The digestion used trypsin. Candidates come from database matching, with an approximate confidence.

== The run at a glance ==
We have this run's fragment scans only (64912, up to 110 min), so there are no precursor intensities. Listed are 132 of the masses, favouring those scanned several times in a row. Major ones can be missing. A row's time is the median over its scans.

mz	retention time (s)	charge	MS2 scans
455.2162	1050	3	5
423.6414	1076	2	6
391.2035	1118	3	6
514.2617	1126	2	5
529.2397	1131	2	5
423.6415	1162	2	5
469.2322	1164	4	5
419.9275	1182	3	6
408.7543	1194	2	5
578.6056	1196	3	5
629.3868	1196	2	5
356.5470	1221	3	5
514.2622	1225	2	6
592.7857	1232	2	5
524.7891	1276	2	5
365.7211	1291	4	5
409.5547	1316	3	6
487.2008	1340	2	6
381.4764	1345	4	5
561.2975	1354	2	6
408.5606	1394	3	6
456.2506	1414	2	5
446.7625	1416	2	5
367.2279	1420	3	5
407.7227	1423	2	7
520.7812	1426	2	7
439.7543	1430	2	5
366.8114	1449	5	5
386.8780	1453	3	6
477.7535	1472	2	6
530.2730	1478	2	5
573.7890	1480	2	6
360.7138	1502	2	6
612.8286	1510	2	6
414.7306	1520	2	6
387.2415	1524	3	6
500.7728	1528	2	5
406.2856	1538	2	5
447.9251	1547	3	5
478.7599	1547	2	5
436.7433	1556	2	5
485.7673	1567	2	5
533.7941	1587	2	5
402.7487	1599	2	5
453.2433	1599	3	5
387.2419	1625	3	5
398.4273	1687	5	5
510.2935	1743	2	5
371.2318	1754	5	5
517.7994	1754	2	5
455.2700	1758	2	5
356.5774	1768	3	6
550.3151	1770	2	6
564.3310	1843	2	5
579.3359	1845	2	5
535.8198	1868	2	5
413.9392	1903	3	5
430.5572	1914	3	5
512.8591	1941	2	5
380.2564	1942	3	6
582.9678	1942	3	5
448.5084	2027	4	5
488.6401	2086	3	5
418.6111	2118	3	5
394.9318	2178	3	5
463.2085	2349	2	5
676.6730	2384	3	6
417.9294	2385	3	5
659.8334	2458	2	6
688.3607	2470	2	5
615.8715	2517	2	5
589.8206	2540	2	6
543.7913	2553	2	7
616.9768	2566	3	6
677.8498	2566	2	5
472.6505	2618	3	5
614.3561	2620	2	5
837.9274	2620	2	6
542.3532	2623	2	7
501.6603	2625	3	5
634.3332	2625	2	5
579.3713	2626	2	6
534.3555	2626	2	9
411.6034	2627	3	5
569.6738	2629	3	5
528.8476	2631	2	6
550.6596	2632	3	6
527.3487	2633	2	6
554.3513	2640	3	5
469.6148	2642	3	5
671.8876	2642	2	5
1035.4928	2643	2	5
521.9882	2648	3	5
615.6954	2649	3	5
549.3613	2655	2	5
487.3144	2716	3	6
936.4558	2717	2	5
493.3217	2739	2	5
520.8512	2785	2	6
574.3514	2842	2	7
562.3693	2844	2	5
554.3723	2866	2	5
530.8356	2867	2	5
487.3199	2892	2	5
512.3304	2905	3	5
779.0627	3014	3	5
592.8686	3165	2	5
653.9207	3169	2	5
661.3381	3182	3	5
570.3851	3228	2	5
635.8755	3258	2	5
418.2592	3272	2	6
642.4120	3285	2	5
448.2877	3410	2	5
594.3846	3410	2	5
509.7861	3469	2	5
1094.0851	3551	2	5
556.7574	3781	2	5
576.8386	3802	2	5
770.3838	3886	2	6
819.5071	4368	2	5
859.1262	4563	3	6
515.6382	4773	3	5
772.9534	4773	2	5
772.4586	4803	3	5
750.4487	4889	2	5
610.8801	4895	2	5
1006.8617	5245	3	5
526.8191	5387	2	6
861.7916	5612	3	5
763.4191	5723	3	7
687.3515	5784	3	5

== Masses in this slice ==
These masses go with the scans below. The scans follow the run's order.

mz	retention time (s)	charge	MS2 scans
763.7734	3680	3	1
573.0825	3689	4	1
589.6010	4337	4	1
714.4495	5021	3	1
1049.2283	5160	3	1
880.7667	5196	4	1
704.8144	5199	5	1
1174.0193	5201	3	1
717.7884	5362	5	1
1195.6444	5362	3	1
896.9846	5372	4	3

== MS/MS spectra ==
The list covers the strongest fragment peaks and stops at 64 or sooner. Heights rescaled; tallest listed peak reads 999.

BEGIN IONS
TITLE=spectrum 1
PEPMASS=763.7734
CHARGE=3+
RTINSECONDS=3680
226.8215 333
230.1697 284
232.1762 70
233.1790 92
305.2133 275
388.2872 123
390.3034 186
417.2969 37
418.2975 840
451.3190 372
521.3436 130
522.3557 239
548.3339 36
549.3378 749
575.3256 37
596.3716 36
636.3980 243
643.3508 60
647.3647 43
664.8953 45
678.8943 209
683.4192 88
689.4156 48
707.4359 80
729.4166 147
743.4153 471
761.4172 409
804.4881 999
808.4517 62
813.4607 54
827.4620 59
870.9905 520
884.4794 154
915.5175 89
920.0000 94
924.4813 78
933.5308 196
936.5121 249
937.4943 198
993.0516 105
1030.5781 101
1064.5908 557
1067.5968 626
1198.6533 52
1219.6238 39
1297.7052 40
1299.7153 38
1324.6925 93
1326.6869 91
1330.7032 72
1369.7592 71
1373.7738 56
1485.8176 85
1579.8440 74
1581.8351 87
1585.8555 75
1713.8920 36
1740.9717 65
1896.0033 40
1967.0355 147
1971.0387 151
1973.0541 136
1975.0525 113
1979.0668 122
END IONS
Best match: [+304.2071]-LMPDYK[+304.2071]EPANAK[+304.2071]
Match confidence: 0.99
Explained peaks:
- 804.4881: y5
- 418.2975: b1
- 549.3378: b2
- 870.9905: y10++
- 743.4153: b7++
- 761.4172: b4
- 451.3190: y1
- 305.2133: cleaved tag
- 936.5121: y11++
- 636.3980: y3
- 522.3557: y2
- 678.8943: b6++
- 937.4943: int. PDYK[+304.2071]E
- 933.5308: y6
- 390.3034: a1
- 884.4794: b10++
- 521.3436: a2
- 920.0000: b11++
- 915.5175: y6-H2O
- 683.4192: y7++
- 1485.8176: b7
- 707.4359: y4
- 924.4813: b5
- 1740.9717: y10
- 808.4517: int. PDYK[+304.2071]
- 827.4620: b9++
- 813.4607: y9-H2O++
- 596.3716: int. YK[+304.2071]

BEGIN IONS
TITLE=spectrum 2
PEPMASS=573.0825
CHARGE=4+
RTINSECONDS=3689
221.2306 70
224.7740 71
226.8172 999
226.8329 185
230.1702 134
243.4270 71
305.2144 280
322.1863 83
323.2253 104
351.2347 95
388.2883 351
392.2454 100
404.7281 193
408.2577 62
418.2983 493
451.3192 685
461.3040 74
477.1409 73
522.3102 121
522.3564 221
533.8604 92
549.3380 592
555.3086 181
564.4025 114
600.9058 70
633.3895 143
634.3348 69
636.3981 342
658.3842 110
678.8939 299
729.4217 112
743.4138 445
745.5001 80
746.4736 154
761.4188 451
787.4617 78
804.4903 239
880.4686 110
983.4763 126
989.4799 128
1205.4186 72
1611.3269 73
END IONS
The same neutral mass as scan 1, at another charge and at about the same time. Recurring here: scan 1's b2, b4, b6++, b7++, y1, y2, y3 and y5.
Best match: [+304.2071]-LMPDYK[+304.2071]EPANAK[+304.2071]
Match confidence: 0.99
Explained peaks:
- 451.3192: y1
- 549.3380: b2
- 418.2983: b1
- 761.4188: b4
- 743.4138: b7++
- 636.3981: y3
- 678.8939: b6++
- 305.2144: cleaved tag
- 804.4903: y5
- 522.3564: y2
- 787.4617: y5-NH3

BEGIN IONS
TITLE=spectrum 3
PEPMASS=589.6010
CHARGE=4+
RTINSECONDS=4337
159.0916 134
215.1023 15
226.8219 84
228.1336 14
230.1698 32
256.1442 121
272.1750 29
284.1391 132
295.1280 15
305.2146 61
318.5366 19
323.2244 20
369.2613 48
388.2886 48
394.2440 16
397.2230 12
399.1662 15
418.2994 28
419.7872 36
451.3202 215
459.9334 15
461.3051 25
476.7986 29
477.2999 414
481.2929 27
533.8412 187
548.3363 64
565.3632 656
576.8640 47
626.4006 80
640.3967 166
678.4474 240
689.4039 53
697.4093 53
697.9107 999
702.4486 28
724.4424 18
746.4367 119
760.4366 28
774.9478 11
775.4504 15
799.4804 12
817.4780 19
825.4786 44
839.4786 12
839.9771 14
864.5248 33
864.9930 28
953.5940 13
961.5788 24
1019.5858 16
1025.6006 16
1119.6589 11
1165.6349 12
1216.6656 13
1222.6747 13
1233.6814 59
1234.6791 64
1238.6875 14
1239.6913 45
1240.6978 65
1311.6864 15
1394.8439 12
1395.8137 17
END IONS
Best match: [+304.2071]-K[+304.2071]TDLNVDPWINK[+304.2071]
Match confidence: 0.99
Explained peaks:
- 697.9107: b7++
- 565.3632: y2
- 477.2999: b3++
- 678.4474: y3
- 451.3202: y1
- 533.8412: b4++
- 640.3967: b6++
- 159.0916: Imm-W
- 284.1391: int. PW
- 256.1442: int. PW-CO
- 746.4367: b8++
- 548.3363: y2-NH3
- 305.2146: cleaved tag
- 689.4039: b7-NH3++
- 369.2613: b1++
- 419.7872: b2++
- 864.5248: y4
- 481.2929: y5++
- 961.5788: y5
- 215.1023: int. VD
- 399.1662: int. DPW
- 839.9771: b9++ M+1
- 228.1336: int. LN
- 953.5940: b3
- 397.2230: int. PWI
- 839.4786: b9++

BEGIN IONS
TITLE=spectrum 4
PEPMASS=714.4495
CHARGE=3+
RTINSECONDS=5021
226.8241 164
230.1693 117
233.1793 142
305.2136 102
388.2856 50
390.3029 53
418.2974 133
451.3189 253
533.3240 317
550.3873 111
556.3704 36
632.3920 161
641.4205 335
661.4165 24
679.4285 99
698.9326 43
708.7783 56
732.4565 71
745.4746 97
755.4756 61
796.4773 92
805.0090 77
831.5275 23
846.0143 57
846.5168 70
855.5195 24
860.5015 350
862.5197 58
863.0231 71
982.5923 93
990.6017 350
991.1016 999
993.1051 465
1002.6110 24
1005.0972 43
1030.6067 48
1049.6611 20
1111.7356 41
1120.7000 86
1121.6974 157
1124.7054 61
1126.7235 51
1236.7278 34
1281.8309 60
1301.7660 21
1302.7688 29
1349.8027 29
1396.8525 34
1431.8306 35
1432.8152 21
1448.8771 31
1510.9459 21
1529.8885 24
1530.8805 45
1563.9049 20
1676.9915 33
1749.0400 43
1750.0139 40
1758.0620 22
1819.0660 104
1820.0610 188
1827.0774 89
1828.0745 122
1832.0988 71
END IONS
Best match: [+304.2071]-LDVLDGLK[+304.2071]EVK[+304.2071]
Match confidence: 0.99
Explained peaks:
- 860.5015: b5
- 641.4205: y6++
- 533.3240: b2
- 451.3189: y1
- 632.3920: b3
- 418.2974: b1
- 550.3873: y2
- 305.2136: cleaved tag
- 679.4285: y3
- 745.4746: b4
- 796.4773: b9++
- 805.0090: y9++
- 863.0231: y10++ M+1
- 732.4565: int. GLK[+304.2071]E
- 846.5168: b10++ M+1
- 755.4756: y8++
- 1281.8309: y6
- 862.5197: y10++
- 846.0143: b10++
- 708.7783: precursor-NH3+++
- 390.3029: a1
- 1030.6067: b7
- 698.9326: y7++
- 1111.7356: y4
- 556.3704: y4++
- 1396.8525: y7
- 1002.6110: a7
- 661.4165: y3-H2O

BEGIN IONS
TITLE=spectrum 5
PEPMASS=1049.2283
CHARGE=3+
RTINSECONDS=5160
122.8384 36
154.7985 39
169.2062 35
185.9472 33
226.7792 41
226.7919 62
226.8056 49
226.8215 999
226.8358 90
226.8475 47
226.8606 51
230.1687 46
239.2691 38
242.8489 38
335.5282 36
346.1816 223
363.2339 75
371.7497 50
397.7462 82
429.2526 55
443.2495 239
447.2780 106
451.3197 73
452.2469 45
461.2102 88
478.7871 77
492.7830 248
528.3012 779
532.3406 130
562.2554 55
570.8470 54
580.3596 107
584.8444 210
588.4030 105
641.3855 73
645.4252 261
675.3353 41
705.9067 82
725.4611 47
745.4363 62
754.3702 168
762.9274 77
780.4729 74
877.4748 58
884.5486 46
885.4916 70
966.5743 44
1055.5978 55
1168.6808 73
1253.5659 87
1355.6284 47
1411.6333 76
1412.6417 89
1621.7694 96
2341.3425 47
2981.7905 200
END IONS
Best match: [+304.2071]-LGLHC[+57.0215]VALLENPIGTTAENYLTN[+0.9840]GNR
Match confidence: 0.90
Explained peaks:
- 528.3012: b7++
- 492.7830: b6++
- 443.2495: b5++
- 346.1816: y3
- 584.8444: b8++
- 588.4030: b3
- 1621.7694: y15
- 1412.6417: y13 M+1
- 461.2102: y4
- 1253.5659: y11
- 705.9067: b10++
- 762.9274: b11++
- 1411.6333: y13
- 363.2339: b4++
- 1168.6808: b8
- 641.3855: b9++
- 885.4916: b5
- 1055.5978: b7
- 562.2554: y5
- 725.4611: b4
- 675.3353: y6

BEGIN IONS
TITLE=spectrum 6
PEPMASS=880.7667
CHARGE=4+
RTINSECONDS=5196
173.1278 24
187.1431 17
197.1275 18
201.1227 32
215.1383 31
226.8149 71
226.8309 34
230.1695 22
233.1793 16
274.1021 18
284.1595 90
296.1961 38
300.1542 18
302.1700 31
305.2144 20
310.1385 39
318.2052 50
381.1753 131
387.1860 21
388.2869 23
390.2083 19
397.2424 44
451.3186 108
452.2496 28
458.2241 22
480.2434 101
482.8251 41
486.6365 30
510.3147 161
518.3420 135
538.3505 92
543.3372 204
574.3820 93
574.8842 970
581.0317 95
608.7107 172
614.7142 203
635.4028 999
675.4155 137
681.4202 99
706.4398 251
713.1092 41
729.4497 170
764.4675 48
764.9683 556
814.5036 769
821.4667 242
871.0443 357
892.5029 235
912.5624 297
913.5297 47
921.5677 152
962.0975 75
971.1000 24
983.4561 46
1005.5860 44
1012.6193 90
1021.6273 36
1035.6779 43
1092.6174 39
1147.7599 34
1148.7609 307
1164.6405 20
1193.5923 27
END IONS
Best match: [+304.2071]-QK[+304.2071]VALPPDAVLTVTLSDASLADAPSK[+304.2071]
Match confidence: 0.99
Explained peaks:
- 635.4028: y3
- 574.8842: b5++
- 814.5036: b10++
- 764.9683: b9++
- 871.0443: b11++
- 1148.7609: b5
- 912.5624: b12-H2O++
- 706.4398: y4
- 821.4667: y5
- 892.5029: y6
- 729.4497: b8++
- 921.5677: b12++
- 518.3420: b4++
- 381.1753: int. PPDA
- 451.3186: y1
- 480.2434: int. PPDAV
- 538.3505: y2
- 1012.6193: b14-H2O++
- 284.1595: int. TVT-H2O
- 962.0975: b13-H2O++
- 318.2052: y3++
- 1005.5860: y7
- 1035.6779: b4
- 482.8251: b3++
- 1092.6174: y8
- 310.1385: int. PPD
- 1021.6273: b14++
- 201.1227: int. TV
- 215.1383: int. LT
- 302.1700: int. TVT
- 173.1278: int. TV-CO
- 971.1000: b13++
- 387.1860: int. LSDA
- 305.2144: cleaved tag
- 197.1275: int. LT-H2O
- 274.1021: int. SDA
- 300.1542: int. LAD
- 187.1431: int. LT-CO

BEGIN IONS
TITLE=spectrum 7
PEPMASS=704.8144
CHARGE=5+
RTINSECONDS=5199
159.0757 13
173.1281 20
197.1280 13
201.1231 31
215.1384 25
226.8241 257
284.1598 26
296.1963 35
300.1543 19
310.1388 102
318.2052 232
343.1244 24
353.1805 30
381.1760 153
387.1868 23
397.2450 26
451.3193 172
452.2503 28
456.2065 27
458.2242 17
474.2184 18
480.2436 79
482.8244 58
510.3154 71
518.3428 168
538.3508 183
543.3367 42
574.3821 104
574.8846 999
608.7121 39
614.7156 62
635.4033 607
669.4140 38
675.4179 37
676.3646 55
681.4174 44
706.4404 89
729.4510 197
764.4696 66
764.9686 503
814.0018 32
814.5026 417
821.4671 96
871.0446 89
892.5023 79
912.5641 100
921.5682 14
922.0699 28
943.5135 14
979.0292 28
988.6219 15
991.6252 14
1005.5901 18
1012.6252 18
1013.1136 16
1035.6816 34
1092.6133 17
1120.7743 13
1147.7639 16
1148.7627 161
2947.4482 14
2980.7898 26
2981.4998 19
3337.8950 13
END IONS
The same neutral mass as scan 6, in a different charge state and at about the same time. Recurring here: scan 6's y2, y3, y3++, y4, y5, y6, y7 and y8.
Best match: [+304.2071]-QK[+304.2071]VALPPDAVLTVTLSDASLADAPSK[+304.2071]
Match confidence: 0.99
Explained peaks:
- 574.8846: b5++
- 635.4033: y3
- 764.9686: b9++
- 814.5026: b10++
- 318.2052: y3++
- 729.4510: b8++
- 538.3508: y2
- 451.3193: y1
- 518.3428: b4++
- 1148.7627: b5
- 381.1760: int. PPDA
- 310.1388: int. PPD
- 912.5641: b12-H2O++
- 821.4671: y5
- 871.0446: b11++
- 706.4404: y4
- 480.2436: int. PPDAV
- 892.5023: y6
- 482.8244: b3++
- 1035.6816: b4
- 201.1231: int. TV
- 922.0699: b12++ M+1
- 215.1384: int. LT
- 387.1868: int. LSDA
- 173.1281: int. TV-CO
- 300.1543: int. LAD
- 1005.5901: y7
- 1012.6252: b14-H2O++
- 1092.6133: y8
- 1013.1136: b14-NH3++
- 921.5682: b12++
- 197.1280: int. LT-H2O
- 159.0757: int. AS
- 1120.7743: a5

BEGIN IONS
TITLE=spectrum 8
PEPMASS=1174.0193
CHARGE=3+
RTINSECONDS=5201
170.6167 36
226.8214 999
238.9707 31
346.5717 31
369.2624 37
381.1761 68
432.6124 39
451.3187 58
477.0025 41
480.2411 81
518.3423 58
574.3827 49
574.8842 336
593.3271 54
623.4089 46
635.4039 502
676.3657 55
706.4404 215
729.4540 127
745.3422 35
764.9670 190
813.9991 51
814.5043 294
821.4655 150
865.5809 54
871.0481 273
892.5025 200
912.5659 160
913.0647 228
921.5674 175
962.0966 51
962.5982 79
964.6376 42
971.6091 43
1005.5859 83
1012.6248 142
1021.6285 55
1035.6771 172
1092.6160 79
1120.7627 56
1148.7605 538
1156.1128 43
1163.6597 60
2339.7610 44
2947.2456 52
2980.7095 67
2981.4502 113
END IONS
Same neutral mass as scan 7, at another charge and at about the same time. Recurring here: that scan's b12++, y1, y3, y4, y5, y6, y7 and y8.
Best match: [+304.2071]-QK[+304.2071]VALPPDAVLTVTLSDASLADAPSK[+304.2071]
Match confidence: 0.99
Explained peaks:
- 1148.7605: b5
- 635.4039: y3
- 574.8842: b5++
- 814.5043: b10++
- 871.0481: b11++
- 913.0647: b12-NH3++
- 706.4404: y4
- 892.5025: y6
- 764.9670: b9++
- 921.5674: b12++
- 1035.6771: b4
- 912.5659: b12-H2O++
- 821.4655: y5
- 1012.6248: b14-H2O++
- 729.4540: b8++
- 1005.5859: y7
- 480.2411: int. PPDAV
- 1092.6160: y8
- 962.5982: b13-NH3++
- 381.1761: int. PPDA
- 1163.6597: y9
- 518.3423: b4++
- 451.3187: y1
- 1120.7627: a5
- 1021.6285: b14++
- 865.5809: b2
- 593.3271: int. PPDAVL
- 962.0966: b13-H2O++
- 623.4089: b6++
- 964.6376: b3

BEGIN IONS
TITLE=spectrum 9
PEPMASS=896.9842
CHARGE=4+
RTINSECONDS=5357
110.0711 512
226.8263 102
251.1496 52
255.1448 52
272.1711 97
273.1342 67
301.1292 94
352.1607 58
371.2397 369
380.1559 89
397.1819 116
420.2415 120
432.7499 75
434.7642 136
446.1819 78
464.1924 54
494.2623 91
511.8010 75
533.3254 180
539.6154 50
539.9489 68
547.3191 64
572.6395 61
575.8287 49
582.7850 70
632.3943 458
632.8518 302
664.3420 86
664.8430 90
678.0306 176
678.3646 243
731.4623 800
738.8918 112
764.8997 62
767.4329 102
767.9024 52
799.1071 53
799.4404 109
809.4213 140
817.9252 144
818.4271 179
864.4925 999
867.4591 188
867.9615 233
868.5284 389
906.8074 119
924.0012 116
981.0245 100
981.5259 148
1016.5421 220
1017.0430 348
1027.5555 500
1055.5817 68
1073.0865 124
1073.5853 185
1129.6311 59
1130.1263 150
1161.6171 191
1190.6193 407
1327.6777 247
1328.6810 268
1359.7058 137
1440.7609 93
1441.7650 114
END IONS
Best match: [+304.2071]-DLVVHPGAGNPDGTVLNALLHYYPPIADVPR
Match confidence: 0.99
Explained peaks:
- 864.4925: y8
- 731.4623: b4
- 110.0711: Imm-H
- 1027.5555: y9
- 632.3943: b3
- 1190.6193: y10
- 868.5284: b5
- 371.2397: y3
- 1017.0430: b18++ M+1
- 632.8518: b10++
- 1328.6810: y11 M+1
- 1327.6777: y11
- 867.9615: b15++ M+1
- 1016.5421: b18++
- 867.4591: b15++
- 1073.5853: b19++ M+1
- 533.3254: b2
- 818.4271: b14++ M+1
- 1130.1263: b20++ M+1
- 981.5259: b17++ M+1
- 817.9252: b14++
- 434.7642: b5++
- 1073.0865: b19++
- 420.2415: b1
- 397.1819: int. PGAGN
- 924.0012: b16++
- 1441.7650: y12 M+1
- 738.8918: b12++
- 799.4404: b21+++ M+1
- 767.4329: y7
- 981.0245: b17++
- 272.1711: y2
- 301.1292: int. HY
- 1440.7609: y12
- 494.2623: int. PPIAD
- 664.8430: y11++ M+1
- 664.3420: y11++
- 511.8010: b7++
- 432.7499: y8++
- 273.1342: int. HY-CO
- 547.3191: b8++
- 1129.6311: b20++
- 464.1924: int. HYY
- 799.1071: b21+++
- 251.1496: int. LH
- 255.1448: y2-NH3
- 575.8287: b9++

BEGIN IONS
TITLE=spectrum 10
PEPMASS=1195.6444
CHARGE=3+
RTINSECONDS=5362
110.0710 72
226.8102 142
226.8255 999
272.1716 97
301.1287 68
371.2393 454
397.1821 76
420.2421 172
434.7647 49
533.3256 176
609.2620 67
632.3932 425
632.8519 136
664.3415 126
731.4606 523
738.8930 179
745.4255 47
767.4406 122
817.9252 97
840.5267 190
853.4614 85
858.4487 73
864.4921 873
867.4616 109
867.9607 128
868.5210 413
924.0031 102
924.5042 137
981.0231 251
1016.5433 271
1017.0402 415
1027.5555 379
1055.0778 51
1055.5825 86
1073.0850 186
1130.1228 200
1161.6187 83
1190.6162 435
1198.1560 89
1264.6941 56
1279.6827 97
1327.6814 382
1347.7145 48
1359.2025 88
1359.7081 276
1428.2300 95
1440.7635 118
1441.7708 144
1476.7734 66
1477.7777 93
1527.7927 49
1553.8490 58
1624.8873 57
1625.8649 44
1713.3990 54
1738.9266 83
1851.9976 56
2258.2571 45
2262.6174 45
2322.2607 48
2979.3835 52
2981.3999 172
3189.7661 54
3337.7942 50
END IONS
The same neutral mass as scan 9, at another charge and at about the same time. Shared peaks include scan 9's y3, y7, y8, y9, y10, y11, y11++ and y12.
Best match: [+304.2071]-DLVVHPGAGNPDGTVLNALLHYYPPIADVPR
Match confidence: 0.99
Explained peaks:
- 864.4921: y8
- 731.4606: b4
- 371.2393: y3
- 1190.6162: y10
- 632.3932: b3
- 1017.0402: b18++ M+1
- 868.5210: b5
- 1327.6814: y11
- 1027.5555: y9
- 1359.7081: y26++ M+1
- 1016.5433: b18++
- 981.0231: b17++
- 840.5267: a5
- 1073.0850: b19++
- 738.8930: b12++
- 533.3256: b2
- 420.2421: b1
- 1441.7708: y12 M+1
- 924.5042: b16++ M+1
- 632.8519: b10++
- 867.9607: b15++ M+1
- 664.3415: y11++
- 767.4406: y7
- 1440.7635: y12
- 867.4616: b15++
- 924.0031: b16++
- 272.1716: y2
- 1279.6827: b22++
- 817.9252: b14++
- 1477.7777: b12 M+1
- 1198.1560: b21++
- 1359.2025: y26++
- 1055.5825: y19++ M+1
- 1738.9266: y15
- 397.1821: int. PGAGN
- 858.4487: b15-H2O++
- 110.0710: Imm-H
- 301.1287: int. HY
- 1476.7734: b12
- 1553.8490: y13
- 1624.8873: y14
- 1264.6941: b10
- 1851.9976: y16
- 1055.0778: y19++
- 434.7647: b5++
- 2258.2571: b20

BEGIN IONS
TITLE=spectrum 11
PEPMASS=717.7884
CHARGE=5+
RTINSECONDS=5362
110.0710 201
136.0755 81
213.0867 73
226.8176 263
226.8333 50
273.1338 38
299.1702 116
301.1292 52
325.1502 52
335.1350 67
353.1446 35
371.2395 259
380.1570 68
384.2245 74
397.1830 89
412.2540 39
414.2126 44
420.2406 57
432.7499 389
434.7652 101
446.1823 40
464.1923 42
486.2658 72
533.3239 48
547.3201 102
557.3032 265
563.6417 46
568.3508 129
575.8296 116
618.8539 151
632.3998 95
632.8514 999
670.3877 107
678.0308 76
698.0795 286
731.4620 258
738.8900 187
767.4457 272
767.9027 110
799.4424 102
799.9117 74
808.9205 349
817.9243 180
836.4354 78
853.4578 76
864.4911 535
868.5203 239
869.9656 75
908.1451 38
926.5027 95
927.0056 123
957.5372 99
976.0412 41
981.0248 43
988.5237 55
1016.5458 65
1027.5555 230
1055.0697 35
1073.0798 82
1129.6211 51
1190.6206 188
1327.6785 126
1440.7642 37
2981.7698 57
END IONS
Same neutral mass as scan 9, at another charge and at about the same time. Recurring here: scan 9's y3, y7, y8, y8++, y9, y10, y11 and y12.
Best match: [+304.2071]-DLVVHPGAGNPDGTVLNALLHYYPPIADVPR
Match confidence: 0.99
Explained peaks:
- 632.8514: b10++
- 864.4911: y8
- 432.7499: y8++
- 808.9205: b14-H2O++
- 767.4457: y7
- 557.3032: y5
- 371.2395: y3
- 731.4620: b4
- 868.5203: b5
- 1027.5555: y9
- 110.0710: Imm-H
- 1190.6206: y10
- 738.8900: b12++
- 817.9243: b14++
- 1327.6785: y11
- 927.0056: y16++ M+1
- 575.8296: b9++
- 299.1702: int. LNA
- 670.3877: y6
- 547.3201: b8++
- 434.7652: b5++
- 926.5027: y16++
- 397.1830: int. PGAGN
- 1073.0798: b19++
- 136.0755: Imm-Y
- 853.4578: b22+++
- 869.9656: y15++
- 384.2245: y7++
- 213.0867: int. PD
- 486.2658: y4
- 1016.5458: b18++
- 420.2406: b1
- 301.1292: int. HY
- 1129.6211: b20++
- 533.3239: b2
- 414.2126: int. LHY
- 981.0248: b17++
- 464.1923: int. HYY
- 976.0412: y17++
- 412.2540: int. LNAL
- 273.1338: int. HY-CO
- 1440.7642: y12
- 1055.0697: y19++

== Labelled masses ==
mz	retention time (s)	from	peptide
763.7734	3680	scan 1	[+304.2071]-LMPDYK[+304.2071]EPANAK[+304.2071]
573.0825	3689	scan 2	[+304.2071]-LMPDYK[+304.2071]EPANAK[+304.2071]
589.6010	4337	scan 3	[+304.2071]-K[+304.2071]TDLNVDPWINK[+304.2071]
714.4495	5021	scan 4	[+304.2071]-LDVLDGLK[+304.2071]EVK[+304.2071]
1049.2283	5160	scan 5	[+304.2071]-LGLHC[+57.0215]VALLENPIGTTAENYLTN[+0.9840]GNR
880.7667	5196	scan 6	[+304.2071]-QK[+304.2071]VALPPDAVLTVTLSDASLADAPSK[+304.2071]
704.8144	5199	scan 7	[+304.2071]-QK[+304.2071]VALPPDAVLTVTLSDASLADAPSK[+304.2071]
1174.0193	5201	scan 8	[+304.2071]-QK[+304.2071]VALPPDAVLTVTLSDASLADAPSK[+304.2071]
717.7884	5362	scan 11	[+304.2071]-DLVVHPGAGNPDGTVLNALLHYYPPIADVPR
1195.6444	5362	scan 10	[+304.2071]-DLVVHPGAGNPDGTVLNALLHYYPPIADVPR
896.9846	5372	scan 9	[+304.2071]-DLVVHPGAGNPDGTVLNALLHYYPPIADVPR